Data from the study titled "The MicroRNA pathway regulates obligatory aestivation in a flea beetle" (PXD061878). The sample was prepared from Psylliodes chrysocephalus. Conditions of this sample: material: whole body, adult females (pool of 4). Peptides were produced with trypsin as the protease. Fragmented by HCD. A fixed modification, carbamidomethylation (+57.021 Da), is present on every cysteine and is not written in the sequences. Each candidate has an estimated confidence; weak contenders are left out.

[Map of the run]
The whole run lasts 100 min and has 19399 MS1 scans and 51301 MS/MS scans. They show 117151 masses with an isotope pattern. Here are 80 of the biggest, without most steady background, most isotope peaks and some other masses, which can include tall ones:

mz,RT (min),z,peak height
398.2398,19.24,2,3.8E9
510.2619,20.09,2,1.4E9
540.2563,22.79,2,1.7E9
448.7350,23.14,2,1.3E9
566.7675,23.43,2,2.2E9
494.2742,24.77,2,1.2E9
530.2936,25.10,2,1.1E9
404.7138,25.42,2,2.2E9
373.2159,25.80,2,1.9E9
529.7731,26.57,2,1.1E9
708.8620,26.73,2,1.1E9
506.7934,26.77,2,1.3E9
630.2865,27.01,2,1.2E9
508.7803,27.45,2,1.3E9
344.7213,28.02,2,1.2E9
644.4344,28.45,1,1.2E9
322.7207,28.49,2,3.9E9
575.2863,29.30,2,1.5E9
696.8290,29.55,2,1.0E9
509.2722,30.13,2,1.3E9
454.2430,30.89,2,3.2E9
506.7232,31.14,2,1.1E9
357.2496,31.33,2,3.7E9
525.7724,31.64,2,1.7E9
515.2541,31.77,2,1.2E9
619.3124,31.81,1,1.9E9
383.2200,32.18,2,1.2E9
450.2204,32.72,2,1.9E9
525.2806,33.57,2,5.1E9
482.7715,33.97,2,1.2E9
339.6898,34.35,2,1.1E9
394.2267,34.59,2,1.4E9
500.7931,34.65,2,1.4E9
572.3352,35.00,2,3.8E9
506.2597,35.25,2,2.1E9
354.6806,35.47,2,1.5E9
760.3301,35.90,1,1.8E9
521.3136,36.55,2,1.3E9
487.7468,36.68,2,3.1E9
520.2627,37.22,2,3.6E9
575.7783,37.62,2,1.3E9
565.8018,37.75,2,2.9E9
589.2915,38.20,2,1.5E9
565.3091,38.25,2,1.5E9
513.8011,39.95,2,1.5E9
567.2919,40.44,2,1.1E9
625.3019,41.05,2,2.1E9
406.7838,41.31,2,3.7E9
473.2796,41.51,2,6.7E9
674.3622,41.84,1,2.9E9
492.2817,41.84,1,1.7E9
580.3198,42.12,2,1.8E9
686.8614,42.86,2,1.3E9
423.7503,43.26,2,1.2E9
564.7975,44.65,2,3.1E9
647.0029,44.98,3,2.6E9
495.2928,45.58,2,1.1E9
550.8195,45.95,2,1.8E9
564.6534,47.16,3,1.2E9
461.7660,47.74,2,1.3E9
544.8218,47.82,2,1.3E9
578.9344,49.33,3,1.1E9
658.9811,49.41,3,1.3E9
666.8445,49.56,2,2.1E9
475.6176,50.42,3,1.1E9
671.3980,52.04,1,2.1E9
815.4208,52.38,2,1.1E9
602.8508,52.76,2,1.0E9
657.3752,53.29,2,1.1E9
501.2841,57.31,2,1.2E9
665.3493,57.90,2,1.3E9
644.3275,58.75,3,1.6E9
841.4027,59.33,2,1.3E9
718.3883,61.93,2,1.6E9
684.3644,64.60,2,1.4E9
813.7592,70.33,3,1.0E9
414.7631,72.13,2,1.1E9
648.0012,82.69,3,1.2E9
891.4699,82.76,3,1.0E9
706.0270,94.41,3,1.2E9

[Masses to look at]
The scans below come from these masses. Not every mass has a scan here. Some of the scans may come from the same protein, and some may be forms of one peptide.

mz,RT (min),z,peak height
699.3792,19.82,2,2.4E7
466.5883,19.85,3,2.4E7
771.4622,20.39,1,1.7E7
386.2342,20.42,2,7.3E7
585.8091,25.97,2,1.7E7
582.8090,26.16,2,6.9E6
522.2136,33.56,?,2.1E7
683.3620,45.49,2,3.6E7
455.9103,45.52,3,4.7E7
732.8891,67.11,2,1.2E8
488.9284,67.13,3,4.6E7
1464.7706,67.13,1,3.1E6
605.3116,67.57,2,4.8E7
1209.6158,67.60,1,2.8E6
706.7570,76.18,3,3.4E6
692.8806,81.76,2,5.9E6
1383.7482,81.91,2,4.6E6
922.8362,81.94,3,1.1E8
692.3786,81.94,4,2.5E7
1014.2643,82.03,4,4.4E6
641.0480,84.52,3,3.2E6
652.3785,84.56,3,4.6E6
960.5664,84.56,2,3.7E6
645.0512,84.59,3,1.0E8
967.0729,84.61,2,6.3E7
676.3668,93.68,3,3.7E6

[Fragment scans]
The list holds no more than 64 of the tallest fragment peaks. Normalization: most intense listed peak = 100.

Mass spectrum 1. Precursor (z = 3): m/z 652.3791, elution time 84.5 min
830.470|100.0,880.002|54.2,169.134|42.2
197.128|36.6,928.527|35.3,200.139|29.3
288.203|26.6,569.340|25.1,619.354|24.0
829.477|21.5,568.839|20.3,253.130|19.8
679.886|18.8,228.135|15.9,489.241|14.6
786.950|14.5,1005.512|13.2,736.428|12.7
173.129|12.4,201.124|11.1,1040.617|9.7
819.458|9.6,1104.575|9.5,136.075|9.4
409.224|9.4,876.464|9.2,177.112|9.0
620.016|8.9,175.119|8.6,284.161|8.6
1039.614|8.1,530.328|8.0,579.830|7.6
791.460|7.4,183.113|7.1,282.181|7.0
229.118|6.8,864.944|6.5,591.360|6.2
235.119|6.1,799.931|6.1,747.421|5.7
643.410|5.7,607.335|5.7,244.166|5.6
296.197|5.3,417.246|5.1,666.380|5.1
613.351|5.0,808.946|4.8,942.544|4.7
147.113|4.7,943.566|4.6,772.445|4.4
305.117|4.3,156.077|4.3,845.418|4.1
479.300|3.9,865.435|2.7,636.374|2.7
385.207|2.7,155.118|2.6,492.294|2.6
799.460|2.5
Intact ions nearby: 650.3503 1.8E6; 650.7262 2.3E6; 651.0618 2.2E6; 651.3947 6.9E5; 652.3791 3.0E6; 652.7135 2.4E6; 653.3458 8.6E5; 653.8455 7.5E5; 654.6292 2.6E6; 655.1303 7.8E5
Call: no peptide assigned

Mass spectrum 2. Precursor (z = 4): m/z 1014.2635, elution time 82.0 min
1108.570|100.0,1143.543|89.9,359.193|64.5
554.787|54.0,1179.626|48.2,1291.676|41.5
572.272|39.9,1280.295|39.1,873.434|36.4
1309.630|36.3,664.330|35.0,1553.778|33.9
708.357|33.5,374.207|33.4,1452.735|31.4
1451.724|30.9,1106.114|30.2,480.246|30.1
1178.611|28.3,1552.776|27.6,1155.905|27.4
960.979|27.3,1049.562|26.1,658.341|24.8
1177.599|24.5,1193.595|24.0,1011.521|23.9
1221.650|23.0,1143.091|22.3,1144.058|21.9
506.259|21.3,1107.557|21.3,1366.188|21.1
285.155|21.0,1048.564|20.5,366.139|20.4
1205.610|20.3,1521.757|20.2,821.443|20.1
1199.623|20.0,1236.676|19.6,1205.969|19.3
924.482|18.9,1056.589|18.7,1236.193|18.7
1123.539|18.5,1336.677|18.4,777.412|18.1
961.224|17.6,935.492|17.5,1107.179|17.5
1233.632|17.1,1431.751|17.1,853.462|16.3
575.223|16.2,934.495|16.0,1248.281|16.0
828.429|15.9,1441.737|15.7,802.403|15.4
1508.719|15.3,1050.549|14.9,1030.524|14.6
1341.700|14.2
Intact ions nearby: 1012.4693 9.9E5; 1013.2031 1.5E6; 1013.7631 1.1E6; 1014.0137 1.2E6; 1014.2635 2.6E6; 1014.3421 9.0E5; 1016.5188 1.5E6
Call: VNPYLFNYCLSVALLHRPDTQDVDLPSFISAFPDK picked at isotope +2
P(correct): 0.35
Lower-ranked matches: VN[Deamidated]PYLFNYCLSVALLHRPDTQDVDLPSFISAFPDK picked at isotope +1, probability 0.25; VNPYLFN[Deamidated]YCLSVALLHRPDTQDVDLPSFISAFPDK picked at isotope +1, probability 0.25; VNPYLFNYCLSVALLHRPDTQ[Deamidated]DVDLPSFISAFPDK picked at isotope +1, probability 0.05
From: Tyrosinase copper-binding domain-containing protein (PSYICH_LOCUS2862, A0A9P0CNQ5)
Fragment matches, assuming the first: y10 = 1108.570, y3 = 359.193, y10(2+) = 554.787, y23(2+) = 1291.676, y33(3+) = 1280.295, y6 = 664.330, int(PYL) = 374.207, b20-H2O(2+) = 1178.611, y30(3+) = 1155.905, y31(3+) = 1193.595, y9 = 1011.521, y11 = 1221.650, y4 = 506.259, y21(2+) = 1199.623, y8 = 924.482, y12 = 1336.677, y7 = 777.412

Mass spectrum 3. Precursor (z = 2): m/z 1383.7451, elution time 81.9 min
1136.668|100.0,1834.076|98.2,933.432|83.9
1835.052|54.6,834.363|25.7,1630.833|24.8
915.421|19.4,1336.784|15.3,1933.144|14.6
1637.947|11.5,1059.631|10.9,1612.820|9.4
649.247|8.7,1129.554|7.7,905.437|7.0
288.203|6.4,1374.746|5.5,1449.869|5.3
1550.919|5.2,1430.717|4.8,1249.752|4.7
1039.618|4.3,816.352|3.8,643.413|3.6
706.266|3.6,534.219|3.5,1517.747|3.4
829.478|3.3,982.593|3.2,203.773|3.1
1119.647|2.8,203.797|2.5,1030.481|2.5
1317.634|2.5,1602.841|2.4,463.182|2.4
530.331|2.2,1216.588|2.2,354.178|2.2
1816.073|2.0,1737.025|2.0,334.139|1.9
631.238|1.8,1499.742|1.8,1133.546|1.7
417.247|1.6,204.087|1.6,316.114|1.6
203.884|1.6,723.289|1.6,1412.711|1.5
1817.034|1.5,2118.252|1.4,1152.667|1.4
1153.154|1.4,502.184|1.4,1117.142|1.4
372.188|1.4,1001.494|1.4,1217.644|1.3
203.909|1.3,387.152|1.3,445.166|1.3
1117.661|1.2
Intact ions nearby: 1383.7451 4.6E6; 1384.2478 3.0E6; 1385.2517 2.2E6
Call: FGEEADGKVPVSTISIPPLGEILELR
P(correct): 0.99
Lower-ranked matches: none
From: Tyrosinase copper-binding domain-containing protein (PSYICH_LOCUS2862, A0A9P0CNQ5)
Fragment matches: y10 = 1136.668, y17 = 1834.076, b9 = 933.432, b8 = 834.363, b16 = 1630.833, b9-H2O = 915.421, y12 = 1336.784, y18 = 1933.144, y15 = 1637.947, y20(2+) = 1059.631, b16-H2O = 1612.820, b6 = 649.247, b11 = 1129.554, a9 = 905.437, y2 = 288.203, precursor-H2O(2+) = 1374.746, y13 = 1449.869, y14 = 1550.919, b14 = 1430.717, y11 = 1249.752, y9 = 1039.618, b8-H2O = 816.352, y5 = 643.413, b7 = 706.266, b5 = 534.219, b15 = 1517.747, y7 = 829.478, y10-NH3 = 1119.647, b10 = 1030.481, b13 = 1317.634, a16 = 1602.841, b4 = 463.182, y4 = 530.331, b12 = 1216.588, y17-H2O = 1816.073, y16 = 1737.025, b3 = 334.139, b6-H2O = 631.238, b15-H2O = 1499.742, y3 = 417.247, int(GEE) = 316.114, b14-H2O = 1412.711, y17-NH3 = 1817.034, y20 = 2118.252, y22(2+) = 1152.667, y21(2+) = 1117.142, int(ADGK) = 372.188, int(GEEA) = 387.152

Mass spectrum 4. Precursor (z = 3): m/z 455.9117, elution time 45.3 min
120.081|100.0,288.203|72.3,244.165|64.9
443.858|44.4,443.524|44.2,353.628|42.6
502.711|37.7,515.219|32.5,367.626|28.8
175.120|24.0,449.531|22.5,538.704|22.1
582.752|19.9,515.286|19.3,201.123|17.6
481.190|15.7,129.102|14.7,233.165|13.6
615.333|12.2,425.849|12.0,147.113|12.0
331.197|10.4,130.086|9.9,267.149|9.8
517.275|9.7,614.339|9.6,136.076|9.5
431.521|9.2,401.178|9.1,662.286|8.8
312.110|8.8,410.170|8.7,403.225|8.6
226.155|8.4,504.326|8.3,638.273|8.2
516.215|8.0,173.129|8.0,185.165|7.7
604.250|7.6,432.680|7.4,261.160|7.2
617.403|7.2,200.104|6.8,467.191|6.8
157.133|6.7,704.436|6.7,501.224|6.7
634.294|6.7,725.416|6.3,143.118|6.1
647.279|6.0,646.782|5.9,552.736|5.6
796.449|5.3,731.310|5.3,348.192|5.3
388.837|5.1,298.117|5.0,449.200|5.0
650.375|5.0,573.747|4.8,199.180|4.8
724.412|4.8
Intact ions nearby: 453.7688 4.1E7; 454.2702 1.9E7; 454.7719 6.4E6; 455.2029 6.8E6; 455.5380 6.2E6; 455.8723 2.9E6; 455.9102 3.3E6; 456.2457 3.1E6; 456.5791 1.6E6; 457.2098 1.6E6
Call: RDENFSLFIPK
P(correct): 0.99
Lower-ranked matches: none
From: Tyrosinase copper-binding domain-containing protein (PSYICH_LOCUS2862, A0A9P0CNQ5)
Fragment matches: F immonium = 120.081, y2 = 244.165, b4 = 515.219, y1-H2O = 129.102, y1 = 147.113, y1-NH3 = 130.086, b3 = 401.178, b5 = 662.286, y2-H2O = 226.155, y4 = 504.326, y5 = 617.403, y6 = 704.436, a5 = 634.294, b6-H2O = 731.310, int(FSL) = 348.192

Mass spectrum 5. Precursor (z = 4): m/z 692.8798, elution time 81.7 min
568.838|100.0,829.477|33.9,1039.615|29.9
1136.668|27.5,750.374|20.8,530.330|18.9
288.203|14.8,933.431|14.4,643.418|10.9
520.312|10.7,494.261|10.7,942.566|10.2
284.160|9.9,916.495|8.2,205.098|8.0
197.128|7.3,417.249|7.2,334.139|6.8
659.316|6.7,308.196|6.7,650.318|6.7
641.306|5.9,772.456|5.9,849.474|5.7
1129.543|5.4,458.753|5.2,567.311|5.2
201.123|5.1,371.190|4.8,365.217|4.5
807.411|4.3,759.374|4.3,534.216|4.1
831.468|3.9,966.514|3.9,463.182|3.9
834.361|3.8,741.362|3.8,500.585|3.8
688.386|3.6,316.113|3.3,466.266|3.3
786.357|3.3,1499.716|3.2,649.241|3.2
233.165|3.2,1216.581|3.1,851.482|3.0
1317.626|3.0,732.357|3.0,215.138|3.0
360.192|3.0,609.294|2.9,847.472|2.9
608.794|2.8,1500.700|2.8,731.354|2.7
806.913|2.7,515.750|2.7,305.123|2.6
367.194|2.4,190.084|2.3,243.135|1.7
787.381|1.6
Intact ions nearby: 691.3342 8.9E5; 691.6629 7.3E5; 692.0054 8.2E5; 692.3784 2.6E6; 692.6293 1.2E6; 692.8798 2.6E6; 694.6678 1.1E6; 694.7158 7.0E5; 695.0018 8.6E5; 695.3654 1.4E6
Call: FGEEADGKVPVSTISIPPLGEILELR picked at isotope +2
P(correct): 0.99
Lower-ranked matches: none
From: Tyrosinase copper-binding domain-containing protein (PSYICH_LOCUS2862, A0A9P0CNQ5)
Fragment matches: y10(2+) = 568.838, y7 = 829.477, y9 = 1039.615, y10 = 1136.668, b15-H2O(2+) = 750.374, y4 = 530.330, y2 = 288.203, b9 = 933.431, y5 = 643.418, y9(2+) = 520.312, int(PPLGE) = 494.261, y8 = 942.566, int(PVS) = 284.160, b2 = 205.098, int(VP) = 197.128, y3 = 417.249, b3 = 334.139, b13(2+) = 659.316, int(IPP) = 308.196, b13-H2O(2+) = 650.318, y6 = 772.456, b11 = 1129.543, int(IS) = 201.123, int(PPLG) = 365.217, b16-NH3(2+) = 807.411, b15(2+) = 759.374, b5 = 534.216, b4 = 463.182, b8 = 834.361, int(GEE) = 316.113, b15-H2O = 1499.716, b6 = 649.241, b12 = 1216.581, b13 = 1317.626, int(TI) = 215.138, b12(2+) iso1 = 609.294, b12(2+) = 608.794, b15-NH3 = 1500.700, b16-H2O(2+) = 806.913, b10(2+) = 515.750, int(EI) = 243.135

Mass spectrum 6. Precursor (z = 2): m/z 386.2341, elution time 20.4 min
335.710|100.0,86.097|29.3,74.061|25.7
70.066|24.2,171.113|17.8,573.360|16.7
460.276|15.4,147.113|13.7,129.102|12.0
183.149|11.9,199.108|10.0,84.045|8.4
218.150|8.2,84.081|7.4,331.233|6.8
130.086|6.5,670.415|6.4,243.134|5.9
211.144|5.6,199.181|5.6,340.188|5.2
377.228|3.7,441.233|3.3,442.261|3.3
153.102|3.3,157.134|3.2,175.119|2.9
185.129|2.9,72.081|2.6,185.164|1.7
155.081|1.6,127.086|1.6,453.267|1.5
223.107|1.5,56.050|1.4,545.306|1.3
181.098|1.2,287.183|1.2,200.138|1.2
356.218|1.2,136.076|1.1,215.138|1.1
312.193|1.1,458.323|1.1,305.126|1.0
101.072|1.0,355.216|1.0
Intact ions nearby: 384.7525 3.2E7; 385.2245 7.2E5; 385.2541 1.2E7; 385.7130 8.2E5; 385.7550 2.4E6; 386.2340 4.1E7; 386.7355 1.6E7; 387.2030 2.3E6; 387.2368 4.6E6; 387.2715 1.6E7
Call: TPIEIAK
P(correct): 0.99
Lower-ranked matches: none
From: Tyrosinase copper-binding domain-containing protein (PSYICH_LOCUS2862, A0A9P0CNQ5)
Fragment matches: y6(2+) = 335.710, L/I immonium = 86.097, a1 = 74.061, P immonium = 70.066, a2 = 171.113, y5 = 573.360, y4 = 460.276, y1 = 147.113, y1-H2O = 129.102, int(PI-CO) = 183.149, b2 = 199.108, E-H2O immonium = 84.045, y2 = 218.150, K-NH3 immonium = 84.081, y3 = 331.233, y1-NH3 = 130.086, y6 = 670.415, int(IE) = 243.134, int(PI) = 211.144, int(PIE) = 340.188, precursor-H2O(2+) = 377.228, b4 = 441.233, y4-H2O = 442.261, int(IA-CO) = 157.134, int(IA) = 185.129, int(PIEI) = 453.267, b2-H2O = 181.098, y5(2+) = 287.183, y2-H2O = 200.138, int(IEI) = 356.218, int(IE-CO) = 215.138, b3 = 312.193

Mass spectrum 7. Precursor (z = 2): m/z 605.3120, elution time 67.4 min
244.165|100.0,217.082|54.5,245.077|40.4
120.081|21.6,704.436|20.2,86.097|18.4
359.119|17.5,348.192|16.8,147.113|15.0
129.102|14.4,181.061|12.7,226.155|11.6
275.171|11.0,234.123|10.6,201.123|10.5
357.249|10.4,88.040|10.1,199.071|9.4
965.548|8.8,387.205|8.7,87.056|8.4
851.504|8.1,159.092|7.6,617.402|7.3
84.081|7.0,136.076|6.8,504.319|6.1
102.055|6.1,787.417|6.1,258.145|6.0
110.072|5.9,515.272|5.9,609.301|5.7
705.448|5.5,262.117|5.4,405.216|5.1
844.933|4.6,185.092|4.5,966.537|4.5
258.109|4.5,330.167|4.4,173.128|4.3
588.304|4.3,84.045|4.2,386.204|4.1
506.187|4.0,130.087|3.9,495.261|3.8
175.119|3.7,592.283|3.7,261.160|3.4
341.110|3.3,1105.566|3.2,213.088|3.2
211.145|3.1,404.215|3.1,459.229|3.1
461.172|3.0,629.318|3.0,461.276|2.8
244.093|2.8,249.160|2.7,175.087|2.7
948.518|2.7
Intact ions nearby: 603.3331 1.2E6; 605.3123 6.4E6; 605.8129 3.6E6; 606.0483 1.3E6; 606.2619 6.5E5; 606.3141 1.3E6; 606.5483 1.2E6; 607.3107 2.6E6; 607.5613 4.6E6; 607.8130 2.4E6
Compared with scan 4, the neutral mass is about 156.10 Da lighter. The peaks in common include that scan's y1, y2, y4, y5 and y6. Shifted by that mass: scan 4's b3 to 245.077 (b2 here), b4 to 359.119 (b3 here), b5 to 506.187 (b4 here).
Call: DENFSLFIPK
P(correct): 0.99
Lower-ranked matches: none
From: Tyrosinase copper-binding domain-containing protein (PSYICH_LOCUS2862, A0A9P0CNQ5)
Fragment matches: y2 = 244.165, a2 = 217.082, b2 = 245.077, F immonium = 120.081, y6 = 704.436, L/I immonium = 86.097, b3 = 359.119, int(FSL) = 348.192, y1 = 147.113, y1-H2O = 129.102, y2-H2O = 226.155, int(NF-CO) = 234.123, int(SL) = 201.123, y3 = 357.249, a1 = 88.040, y8 = 965.548, N immonium = 87.056, y7 = 851.504, y5 = 617.402, K-NH3 immonium = 84.081, y4 = 504.319, E immonium = 102.055, int(NF) = 262.117, int(SL-CO) = 173.128, E-H2O immonium = 84.045, b4 = 506.187, y1-NH3 = 130.087, int(FSLF) = 495.261, int(LF) = 261.160, b3-H2O = 341.110, int(IP) = 211.145, int(SLFI) = 461.276, int(EN) = 244.093, y8-NH3 = 948.518

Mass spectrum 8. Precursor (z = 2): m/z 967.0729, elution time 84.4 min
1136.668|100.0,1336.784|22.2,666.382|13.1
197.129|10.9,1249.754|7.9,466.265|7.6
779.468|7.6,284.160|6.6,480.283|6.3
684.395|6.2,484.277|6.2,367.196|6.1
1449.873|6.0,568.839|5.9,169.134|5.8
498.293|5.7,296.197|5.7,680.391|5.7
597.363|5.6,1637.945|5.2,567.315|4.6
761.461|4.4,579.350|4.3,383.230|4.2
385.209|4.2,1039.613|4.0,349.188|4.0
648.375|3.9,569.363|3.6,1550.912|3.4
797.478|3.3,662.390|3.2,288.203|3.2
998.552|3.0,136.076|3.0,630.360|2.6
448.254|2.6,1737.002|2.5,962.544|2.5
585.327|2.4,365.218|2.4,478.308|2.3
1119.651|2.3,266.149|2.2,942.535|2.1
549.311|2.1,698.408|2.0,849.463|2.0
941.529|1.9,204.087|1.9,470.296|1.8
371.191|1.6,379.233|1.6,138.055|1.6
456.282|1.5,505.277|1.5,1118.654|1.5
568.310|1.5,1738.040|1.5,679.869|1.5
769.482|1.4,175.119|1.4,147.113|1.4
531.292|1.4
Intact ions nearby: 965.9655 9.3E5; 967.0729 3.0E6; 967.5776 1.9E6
Against scan 3, the neutral mass is about 833.34 Da lighter. Shared peaks include scan 3's y9, y10, y11, y12, y13, y14, y15 and y16. Shifted by that mass: scan 3's b14 to 597.363 (b6 here), b15 to 684.395 (b7 here), b16 to 797.478 (b8 here).
Call: VPVSTISIPPLGEILELR
P(correct): 0.99
Lower-ranked matches: none
From: Tyrosinase copper-binding domain-containing protein (PSYICH_LOCUS2862, A0A9P0CNQ5)
Fragment matches: y10 = 1136.668, y12 = 1336.784, b7-H2O = 666.382, b2 = 197.129, y11 = 1249.754, b5-H2O = 466.265, b8-H2O = 779.468, int(PVS) = 284.160, b7 = 684.395, b5 = 484.277, y13 = 1449.873, y10(2+) = 568.839, a2 = 169.134, int(PVSTI) = 498.293, b3 = 296.197, b6 = 597.363, y15 = 1637.945, b6-H2O = 579.350, b4 = 383.230, int(PVST) = 385.209, y9 = 1039.613, a6 = 569.363, y14 = 1550.912, b8 = 797.478, y2 = 288.203, y16 = 1737.002, int(PVSTIS) = 585.327, b4-H2O = 365.218, y10-NH3 = 1119.651, int(PVS-H2O) = 266.149, a5 = 456.282, y10-H2O = 1118.654, a8 = 769.482, y1 = 175.119

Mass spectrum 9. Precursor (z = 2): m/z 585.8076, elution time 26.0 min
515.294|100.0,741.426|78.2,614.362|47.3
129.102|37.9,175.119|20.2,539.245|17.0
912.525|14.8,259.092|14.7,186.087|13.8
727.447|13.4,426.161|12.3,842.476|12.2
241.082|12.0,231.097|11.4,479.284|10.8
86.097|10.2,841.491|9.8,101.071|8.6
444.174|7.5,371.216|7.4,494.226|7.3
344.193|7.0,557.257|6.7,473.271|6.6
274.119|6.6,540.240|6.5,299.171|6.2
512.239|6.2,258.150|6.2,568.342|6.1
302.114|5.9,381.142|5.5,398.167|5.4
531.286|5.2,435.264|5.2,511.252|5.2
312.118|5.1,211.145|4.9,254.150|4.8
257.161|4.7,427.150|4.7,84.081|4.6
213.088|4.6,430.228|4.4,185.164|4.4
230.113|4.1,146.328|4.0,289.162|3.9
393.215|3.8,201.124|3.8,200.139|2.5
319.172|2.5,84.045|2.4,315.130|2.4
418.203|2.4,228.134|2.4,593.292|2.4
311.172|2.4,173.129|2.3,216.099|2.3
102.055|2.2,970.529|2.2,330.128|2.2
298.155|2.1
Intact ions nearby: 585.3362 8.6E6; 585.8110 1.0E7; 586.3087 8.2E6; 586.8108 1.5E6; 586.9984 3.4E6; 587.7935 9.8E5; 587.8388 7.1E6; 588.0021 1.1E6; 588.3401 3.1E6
Call: EEANIVPVGSR
P(correct): 0.99
Lower-ranked matches: none
From: Tyrosinase copper-binding domain-containing protein (PSYICH_LOCUS2862, A0A9P0CNQ5)
Fragment matches: y5 = 515.294, y6 = 614.362, y1 = 175.119, b5-H2O = 539.245, y9 = 912.525, b2 = 259.092, int(AN) = 186.087, y7 = 727.447, b4-H2O = 426.161, b2-H2O = 241.082, a2 = 231.097, L/I immonium = 86.097, y8 = 841.491, b4 = 444.174, b5 = 557.257, y6-NH3(2+) = 299.171, y5(2+) = 258.150, b3-H2O = 312.118, int(PVG) = 254.150, b4-NH3 = 427.150, int(NI-CO) = 200.139, y3 = 319.172, E-H2O immonium = 84.045, int(EAN) = 315.130, int(NI) = 228.134, a1 = 102.055, b3 = 330.128
Looks chimeric with: LSQTPLIENR (2+), giving b2 = 201.124, y2 = 289.162, y3 = 418.203, b4 = 430.228, y4 = 531.286, y6 = 741.426, y7 = 842.476, y8 = 970.529

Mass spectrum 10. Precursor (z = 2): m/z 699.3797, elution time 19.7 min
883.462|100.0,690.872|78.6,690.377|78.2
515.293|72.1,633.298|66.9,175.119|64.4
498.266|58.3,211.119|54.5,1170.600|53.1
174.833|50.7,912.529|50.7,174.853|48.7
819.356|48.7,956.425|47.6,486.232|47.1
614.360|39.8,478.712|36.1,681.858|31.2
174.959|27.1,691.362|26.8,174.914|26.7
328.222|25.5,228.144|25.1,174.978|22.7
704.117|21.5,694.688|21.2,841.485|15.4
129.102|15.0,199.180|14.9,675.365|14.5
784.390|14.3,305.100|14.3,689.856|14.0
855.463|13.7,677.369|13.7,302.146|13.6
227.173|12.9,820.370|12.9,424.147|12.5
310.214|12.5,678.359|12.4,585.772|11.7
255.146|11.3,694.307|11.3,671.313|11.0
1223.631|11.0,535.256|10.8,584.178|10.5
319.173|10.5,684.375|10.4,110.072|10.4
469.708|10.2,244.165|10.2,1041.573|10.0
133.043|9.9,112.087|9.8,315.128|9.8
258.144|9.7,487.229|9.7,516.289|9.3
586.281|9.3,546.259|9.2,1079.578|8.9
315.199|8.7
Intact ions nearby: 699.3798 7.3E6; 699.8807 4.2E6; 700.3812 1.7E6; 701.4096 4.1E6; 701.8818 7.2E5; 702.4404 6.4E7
Relative to scan 9, the neutral mass is about 227.14 Da heavier. Recurring here: that scan's y1, y3, y5, y6, y8 and y9. Shifted by that mass: scan 9's b2 to 486.232 (b4 here), b4 to 671.313 (b6 here), b5 to 784.390 (b7 here).
Call: AREEANIVPVGSR
P(correct): 0.99
Lower-ranked matches: none
From: Tyrosinase copper-binding domain-containing protein (PSYICH_LOCUS2862, A0A9P0CNQ5)
Fragment matches: b8 = 883.462, precursor-NH3(2+) = 690.872, precursor-H2O(2+) = 690.377, y5 = 515.293, y1 = 175.119, y5-NH3 = 498.266, b2-NH3 = 211.119, y11 = 1170.600, y9 = 912.529, b4 = 486.232, y6 = 614.360, b2 = 228.144, y8 = 841.485, b7 = 784.390, a8 = 855.463, y3-NH3 = 302.146, int(IVP) = 310.214, b6 = 671.313, b12 = 1223.631, y3 = 319.173, y10 = 1041.573, R-NH3 immonium = 112.087, int(EAN) = 315.128, b10 = 1079.578

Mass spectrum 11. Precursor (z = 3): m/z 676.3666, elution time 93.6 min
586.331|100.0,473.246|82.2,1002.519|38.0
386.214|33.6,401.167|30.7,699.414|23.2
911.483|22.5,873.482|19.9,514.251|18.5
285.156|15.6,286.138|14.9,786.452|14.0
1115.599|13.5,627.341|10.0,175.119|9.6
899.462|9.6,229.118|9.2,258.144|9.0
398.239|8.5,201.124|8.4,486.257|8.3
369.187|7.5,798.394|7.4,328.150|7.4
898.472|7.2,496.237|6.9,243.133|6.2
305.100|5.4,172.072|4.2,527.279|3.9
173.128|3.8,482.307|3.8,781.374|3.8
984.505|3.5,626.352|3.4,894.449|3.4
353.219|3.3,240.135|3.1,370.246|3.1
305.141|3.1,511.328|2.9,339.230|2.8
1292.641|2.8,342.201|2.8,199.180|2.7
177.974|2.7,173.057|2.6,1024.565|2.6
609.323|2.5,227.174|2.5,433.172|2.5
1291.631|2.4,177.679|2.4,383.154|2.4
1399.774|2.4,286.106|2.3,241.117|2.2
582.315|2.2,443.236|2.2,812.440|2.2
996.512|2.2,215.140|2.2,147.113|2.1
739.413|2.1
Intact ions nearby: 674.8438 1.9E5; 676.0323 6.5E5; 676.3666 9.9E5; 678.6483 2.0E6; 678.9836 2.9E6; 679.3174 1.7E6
Call: DGIDILGNIIESSILSPNR picked at isotope +1
P(correct): 0.99
Lower-ranked matches: none
From: a variant or close relative of Tyrosinase copper-binding domain-containing protein (PSYICH_LOCUS2862, A0A9P0CNQ5)
Fragment matches: y5 = 586.331, y4 = 473.246, y9 = 1002.519, y3 = 386.214, b4 = 401.167, y6 = 699.414, b9 = 911.483, y8 = 873.482, b5 = 514.251, y5-NH3(2+) = 285.156, b3 = 286.138, y7 = 786.452, y10 = 1115.599, b6 = 627.341, y1 = 175.119, int(ID) = 229.118, a3 = 258.144, int(ILGN) = 398.239, int(SI) = 201.124, a5 = 486.257, y3-NH3 = 369.187, b8 = 798.394, b5-H2O = 496.237, int(IE) = 243.133, int(GN) = 172.072, int(SI-CO) = 173.128, b8-NH3 = 781.374, y9-H2O = 984.505, b9-NH3 = 894.449, int(IDI) = 342.201, int(IL-CO) = 199.180, b2 = 173.057, b10 = 1024.565, b6-H2O = 609.323, int(IL) = 227.174, b4-H2O = 383.154, y13 = 1399.774, int(IE-CO) = 215.140

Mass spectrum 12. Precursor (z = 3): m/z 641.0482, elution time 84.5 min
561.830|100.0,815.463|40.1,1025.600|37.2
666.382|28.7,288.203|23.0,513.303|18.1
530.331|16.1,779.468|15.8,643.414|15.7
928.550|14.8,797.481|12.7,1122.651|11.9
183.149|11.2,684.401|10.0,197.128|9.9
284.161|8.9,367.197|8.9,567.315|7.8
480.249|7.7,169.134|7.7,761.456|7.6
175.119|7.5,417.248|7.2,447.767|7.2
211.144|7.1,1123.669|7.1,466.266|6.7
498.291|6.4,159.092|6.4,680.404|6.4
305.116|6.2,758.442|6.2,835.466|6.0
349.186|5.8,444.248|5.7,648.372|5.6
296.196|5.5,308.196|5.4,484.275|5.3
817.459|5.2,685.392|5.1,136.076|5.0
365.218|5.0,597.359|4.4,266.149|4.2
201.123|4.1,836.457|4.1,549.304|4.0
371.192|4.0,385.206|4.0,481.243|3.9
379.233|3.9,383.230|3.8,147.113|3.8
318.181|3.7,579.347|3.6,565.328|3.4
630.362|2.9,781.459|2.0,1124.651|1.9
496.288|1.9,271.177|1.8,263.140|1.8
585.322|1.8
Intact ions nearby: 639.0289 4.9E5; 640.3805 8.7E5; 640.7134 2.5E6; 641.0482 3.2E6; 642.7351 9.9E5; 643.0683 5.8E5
Call: VPVSTISIPPLGDILELR picked at isotope +2
P(correct): 0.99
Lower-ranked matches: none
From: a variant or close relative of Tyrosinase copper-binding domain-containing protein (PSYICH_LOCUS2862, A0A9P0CNQ5)
Fragment matches: y10(2+) = 561.830, y7 = 815.463, y9 = 1025.600, b7-H2O = 666.382, y2 = 288.203, y9(2+) = 513.303, y4 = 530.331, b8-H2O = 779.468, y5 = 643.414, y8 = 928.550, b8 = 797.481, y10 = 1122.651, int(IP-CO) = 183.149, b7 = 684.401, b2 = 197.128, int(PVS) = 284.161, int(PPLGD) = 480.249, a2 = 169.134, y1 = 175.119, y3 = 417.248, int(IP) = 211.144, b5-H2O = 466.266, int(PVSTI) = 498.291, y6 = 758.442, b3 = 296.196, int(IPP) = 308.196, b5 = 484.275, b4-H2O = 365.218, b6 = 597.359, int(PVS-H2O) = 266.149, int(IS) = 201.123, int(PVST) = 385.206, b4 = 383.230, b6-H2O = 579.347, y2-NH3 = 271.177, int(PVSTIS) = 585.322

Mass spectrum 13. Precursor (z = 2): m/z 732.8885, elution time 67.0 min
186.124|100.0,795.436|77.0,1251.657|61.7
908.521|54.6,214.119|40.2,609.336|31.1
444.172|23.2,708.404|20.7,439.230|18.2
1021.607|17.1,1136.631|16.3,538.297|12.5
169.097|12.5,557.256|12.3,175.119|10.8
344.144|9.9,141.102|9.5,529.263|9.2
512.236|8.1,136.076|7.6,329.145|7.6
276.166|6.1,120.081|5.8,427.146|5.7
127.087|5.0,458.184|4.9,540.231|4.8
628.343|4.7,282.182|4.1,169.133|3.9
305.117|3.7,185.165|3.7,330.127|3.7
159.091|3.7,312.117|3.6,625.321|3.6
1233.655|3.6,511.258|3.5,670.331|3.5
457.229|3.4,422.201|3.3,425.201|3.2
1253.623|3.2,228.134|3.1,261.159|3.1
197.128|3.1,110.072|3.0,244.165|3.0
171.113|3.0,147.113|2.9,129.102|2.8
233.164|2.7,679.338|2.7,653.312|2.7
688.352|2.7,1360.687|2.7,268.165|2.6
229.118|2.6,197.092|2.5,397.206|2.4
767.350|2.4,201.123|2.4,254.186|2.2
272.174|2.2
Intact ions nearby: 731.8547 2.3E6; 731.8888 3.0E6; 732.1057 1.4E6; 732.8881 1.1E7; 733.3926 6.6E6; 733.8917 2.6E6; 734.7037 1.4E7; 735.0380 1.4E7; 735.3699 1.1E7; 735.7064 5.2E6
Call: NVDDLLSVAVYTR
P(correct): 0.99
Lower-ranked matches: none
From: Tyrosinase copper-binding domain-containing protein (PSYICH_LOCUS2862, A0A9P0CNQ5)
Fragment matches: a2 = 186.124, y7 = 795.436, y11 = 1251.657, y8 = 908.521, b2 = 214.119, y5 = 609.336, b4 = 444.172, y6 = 708.404, y3 = 439.230, y9 = 1021.607, y10 = 1136.631, y4 = 538.297, b5 = 557.256, y1 = 175.119, int(DDL) = 344.144, a5 = 529.263, Y immonium = 136.076, b3 = 329.145, y2 = 276.166, b4-NH3 = 427.146, b5-NH3 = 540.231, int(VDD) = 330.127, b3-NH3 = 312.117, y11-H2O = 1233.655, int(DDLL) = 457.229, y3-NH3 = 422.201, int(VA) = 171.113, b6-NH3 = 653.312, int(DL) = 229.118, b2-NH3 = 197.092, int(LS) = 201.123

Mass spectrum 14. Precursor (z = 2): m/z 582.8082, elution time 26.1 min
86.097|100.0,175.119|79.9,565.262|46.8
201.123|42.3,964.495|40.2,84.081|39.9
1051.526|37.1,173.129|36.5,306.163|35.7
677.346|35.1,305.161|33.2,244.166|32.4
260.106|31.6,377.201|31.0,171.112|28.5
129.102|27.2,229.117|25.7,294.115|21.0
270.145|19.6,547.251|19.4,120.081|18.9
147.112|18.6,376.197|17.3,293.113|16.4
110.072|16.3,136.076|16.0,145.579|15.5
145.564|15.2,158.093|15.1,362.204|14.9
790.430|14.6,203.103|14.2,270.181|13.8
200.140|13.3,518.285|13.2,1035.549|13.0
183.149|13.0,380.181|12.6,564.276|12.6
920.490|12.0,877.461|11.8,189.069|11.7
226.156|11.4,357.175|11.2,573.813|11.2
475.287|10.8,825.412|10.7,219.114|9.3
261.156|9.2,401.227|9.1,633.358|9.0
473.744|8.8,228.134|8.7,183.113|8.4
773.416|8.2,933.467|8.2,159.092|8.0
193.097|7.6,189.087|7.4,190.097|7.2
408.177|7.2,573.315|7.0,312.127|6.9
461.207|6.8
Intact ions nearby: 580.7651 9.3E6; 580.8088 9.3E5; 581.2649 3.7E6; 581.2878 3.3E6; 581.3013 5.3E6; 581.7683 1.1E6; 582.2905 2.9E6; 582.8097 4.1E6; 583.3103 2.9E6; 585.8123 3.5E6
Call: QPIAEAYFPK picked at isotope +1
P(correct): 0.50
Lower-ranked matches: none
From: a variant or close relative of Tyrosinase copper-binding domain-containing protein (PSYICH_LOCUS2862, A0A9P0CNQ5), if the peptide is right
Fragment matches: L/I immonium = 86.097, K-NH3 immonium = 84.081, y2 = 244.166, y1-H2O = 129.102, F immonium = 120.081, y1 = 147.112, Y immonium = 136.076, y9 = 1035.549, y8-H2O = 920.490, y2-H2O = 226.156, y7 = 825.412

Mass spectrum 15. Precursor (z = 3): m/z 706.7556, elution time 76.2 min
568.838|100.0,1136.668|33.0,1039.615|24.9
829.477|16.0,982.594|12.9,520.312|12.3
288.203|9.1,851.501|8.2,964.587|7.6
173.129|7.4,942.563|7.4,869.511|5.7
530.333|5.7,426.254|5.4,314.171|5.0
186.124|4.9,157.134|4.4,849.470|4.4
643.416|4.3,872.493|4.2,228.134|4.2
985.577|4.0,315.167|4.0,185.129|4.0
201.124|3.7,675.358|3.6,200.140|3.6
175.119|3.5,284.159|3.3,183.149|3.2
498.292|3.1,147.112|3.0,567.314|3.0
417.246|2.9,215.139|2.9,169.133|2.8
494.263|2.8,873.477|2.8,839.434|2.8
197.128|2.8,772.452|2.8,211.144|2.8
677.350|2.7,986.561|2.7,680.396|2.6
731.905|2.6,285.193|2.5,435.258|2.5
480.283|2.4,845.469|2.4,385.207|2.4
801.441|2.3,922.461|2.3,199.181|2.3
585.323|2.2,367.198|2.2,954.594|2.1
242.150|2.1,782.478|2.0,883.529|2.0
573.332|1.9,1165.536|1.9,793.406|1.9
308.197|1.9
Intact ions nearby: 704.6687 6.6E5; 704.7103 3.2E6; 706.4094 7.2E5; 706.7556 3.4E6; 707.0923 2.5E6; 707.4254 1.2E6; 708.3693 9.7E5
Relative to scan 8, the neutral mass is about 185.11 Da heavier. Shared peaks include that scan's y1, y2, y9, y10 and y10(2+). Moved by the same mass: that scan's b6 to 782.478 (b8 here), b7 to 869.511 (b9 here), b8 to 982.594 (b10 here).
Call: GKVPVSTISIPPLGEILELR
P(correct): 0.99
Lower-ranked matches: none
From: Tyrosinase copper-binding domain-containing protein (PSYICH_LOCUS2862, A0A9P0CNQ5)
Fragment matches: y10(2+) = 568.838, y10 = 1136.668, y9 = 1039.615, y7 = 829.477, b10 = 982.594, y9(2+) = 520.312, y2 = 288.203, b10-H2O = 964.587, int(IS-CO) = 173.129, y8 = 942.563, b9 = 869.511, y4 = 530.333, b9-H2O(2+) = 426.254, b2 = 186.124, y5 = 643.416, int(IS) = 201.124, y1 = 175.119, int(PVS) = 284.159, int(IP-CO) = 183.149, int(PVSTI) = 498.292, y3 = 417.246, int(TI) = 215.139, int(VP-CO) = 169.133, int(PPLGE) = 494.263, int(VP) = 197.128, y6 = 772.452, int(IP) = 211.144, b3 = 285.193, b9(2+) = 435.258, int(PVST) = 385.207, int(PVSTIS) = 585.323, a10 = 954.594, b8 = 782.478, int(IPP) = 308.197

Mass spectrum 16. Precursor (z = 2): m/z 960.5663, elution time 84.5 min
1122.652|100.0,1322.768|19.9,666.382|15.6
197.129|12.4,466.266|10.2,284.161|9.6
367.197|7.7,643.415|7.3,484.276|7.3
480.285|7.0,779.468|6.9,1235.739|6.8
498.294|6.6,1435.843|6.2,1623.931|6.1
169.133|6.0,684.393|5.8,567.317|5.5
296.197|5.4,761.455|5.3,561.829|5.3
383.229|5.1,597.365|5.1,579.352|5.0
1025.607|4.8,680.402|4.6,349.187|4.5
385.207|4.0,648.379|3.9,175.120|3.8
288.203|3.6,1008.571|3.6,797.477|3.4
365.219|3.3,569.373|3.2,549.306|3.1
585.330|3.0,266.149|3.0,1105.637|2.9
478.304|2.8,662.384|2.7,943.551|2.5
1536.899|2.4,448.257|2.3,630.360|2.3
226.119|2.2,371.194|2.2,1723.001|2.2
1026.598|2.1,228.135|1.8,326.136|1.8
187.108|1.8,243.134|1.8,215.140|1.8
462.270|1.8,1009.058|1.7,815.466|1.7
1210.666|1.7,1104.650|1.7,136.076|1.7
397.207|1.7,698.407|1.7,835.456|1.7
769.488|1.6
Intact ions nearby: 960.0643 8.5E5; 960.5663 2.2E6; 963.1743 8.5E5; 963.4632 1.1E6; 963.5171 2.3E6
Call: VPVSTISIPPLGDILELR picked at isotope +1
P(correct): 0.99
Lower-ranked matches: none
From: a variant or close relative of Tyrosinase copper-binding domain-containing protein (PSYICH_LOCUS2862, A0A9P0CNQ5)
Fragment matches: y10 = 1122.652, y12 = 1322.768, b7-H2O = 666.382, b2 = 197.129, b5-H2O = 466.266, int(PVS) = 284.161, y5 = 643.415, b5 = 484.276, b8-H2O = 779.468, y11 = 1235.739, int(PVSTI) = 498.294, y13 = 1435.843, y15 = 1623.931, a2 = 169.133, b7 = 684.393, b3 = 296.197, y10(2+) = 561.829, b4 = 383.229, b6 = 597.365, b6-H2O = 579.352, y9 = 1025.607, int(PVST) = 385.207, y1 = 175.120, y2 = 288.203, y9-NH3 = 1008.571, b8 = 797.477, b4-H2O = 365.219, int(PVS-H2O) = 266.149, y14 = 1536.899, y16 = 1723.001, int(VS) = 187.108, int(LE) = 243.134, int(TI) = 215.140, y7 = 815.466, a8 = 769.488

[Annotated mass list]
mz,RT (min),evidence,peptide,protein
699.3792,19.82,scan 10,AREEANIVPVGSR,Tyrosinase copper-binding domain-containing protein (A0A9P0CNQ5)
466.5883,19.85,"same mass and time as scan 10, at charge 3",AREEANIVPVGSR,Tyrosinase copper-binding domain-containing protein (A0A9P0CNQ5)
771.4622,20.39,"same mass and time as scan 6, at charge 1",TPIEIAK,Tyrosinase copper-binding domain-containing protein (A0A9P0CNQ5)
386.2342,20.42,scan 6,TPIEIAK,Tyrosinase copper-binding domain-containing protein (A0A9P0CNQ5)
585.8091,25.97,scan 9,EEANIVPVGSR,Tyrosinase copper-binding domain-containing protein (A0A9P0CNQ5)
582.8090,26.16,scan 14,QPIAEAYFPK picked at isotope +1 (uncertain),"a variant or close relative of Tyrosinase copper-binding domain-containing protein (A0A9P0CNQ5), if the peptide is right"
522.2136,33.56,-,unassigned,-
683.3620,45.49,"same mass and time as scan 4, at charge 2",RDENFSLFIPK,Tyrosinase copper-binding domain-containing protein (A0A9P0CNQ5)
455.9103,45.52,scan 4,RDENFSLFIPK,Tyrosinase copper-binding domain-containing protein (A0A9P0CNQ5)
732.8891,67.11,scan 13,NVDDLLSVAVYTR,Tyrosinase copper-binding domain-containing protein (A0A9P0CNQ5)
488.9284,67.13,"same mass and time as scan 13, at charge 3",NVDDLLSVAVYTR,Tyrosinase copper-binding domain-containing protein (A0A9P0CNQ5)
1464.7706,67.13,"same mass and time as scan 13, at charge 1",NVDDLLSVAVYTR,Tyrosinase copper-binding domain-containing protein (A0A9P0CNQ5)
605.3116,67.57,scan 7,DENFSLFIPK,Tyrosinase copper-binding domain-containing protein (A0A9P0CNQ5)
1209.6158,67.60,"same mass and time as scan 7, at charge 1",DENFSLFIPK,Tyrosinase copper-binding domain-containing protein (A0A9P0CNQ5)
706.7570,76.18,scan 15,GKVPVSTISIPPLGEILELR,Tyrosinase copper-binding domain-containing protein (A0A9P0CNQ5)
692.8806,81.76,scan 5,FGEEADGKVPVSTISIPPLGEILELR picked at isotope +2,Tyrosinase copper-binding domain-containing protein (A0A9P0CNQ5)
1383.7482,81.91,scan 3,FGEEADGKVPVSTISIPPLGEILELR,Tyrosinase copper-binding domain-containing protein (A0A9P0CNQ5)
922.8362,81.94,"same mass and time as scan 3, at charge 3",FGEEADGKVPVSTISIPPLGEILELR,Tyrosinase copper-binding domain-containing protein (A0A9P0CNQ5)
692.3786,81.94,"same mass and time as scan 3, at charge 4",FGEEADGKVPVSTISIPPLGEILELR,Tyrosinase copper-binding domain-containing protein (A0A9P0CNQ5)
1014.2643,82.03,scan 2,VNPYLFNYCLSVALLHRPDTQDVDLPSFISAFPDK picked at isotope +2 (uncertain),Tyrosinase copper-binding domain-containing protein (A0A9P0CNQ5)
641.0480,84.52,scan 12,VPVSTISIPPLGDILELR picked at isotope +2,a variant or close relative of Tyrosinase copper-binding domain-containing protein (A0A9P0CNQ5)
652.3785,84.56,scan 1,unassigned,-
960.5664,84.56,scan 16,VPVSTISIPPLGDILELR picked at isotope +1,a variant or close relative of Tyrosinase copper-binding domain-containing protein (A0A9P0CNQ5)
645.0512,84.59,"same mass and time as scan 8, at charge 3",VPVSTISIPPLGEILELR,Tyrosinase copper-binding domain-containing protein (A0A9P0CNQ5)
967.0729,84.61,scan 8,VPVSTISIPPLGEILELR,Tyrosinase copper-binding domain-containing protein (A0A9P0CNQ5)
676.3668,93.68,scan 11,DGIDILGNIIESSILSPNR picked at isotope +1,a variant or close relative of Tyrosinase copper-binding domain-containing protein (A0A9P0CNQ5)

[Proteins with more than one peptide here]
- Scans 2, 3, 4, 5, 6, 7, 8, 9, 10, 11, 12, 13, 15 and 16: 12 peptides of Tyrosinase copper-binding domain-containing protein (PSYICH_LOCUS2862, A0A9P0CNQ5) or of its close relatives. Scan 14 may belong here too.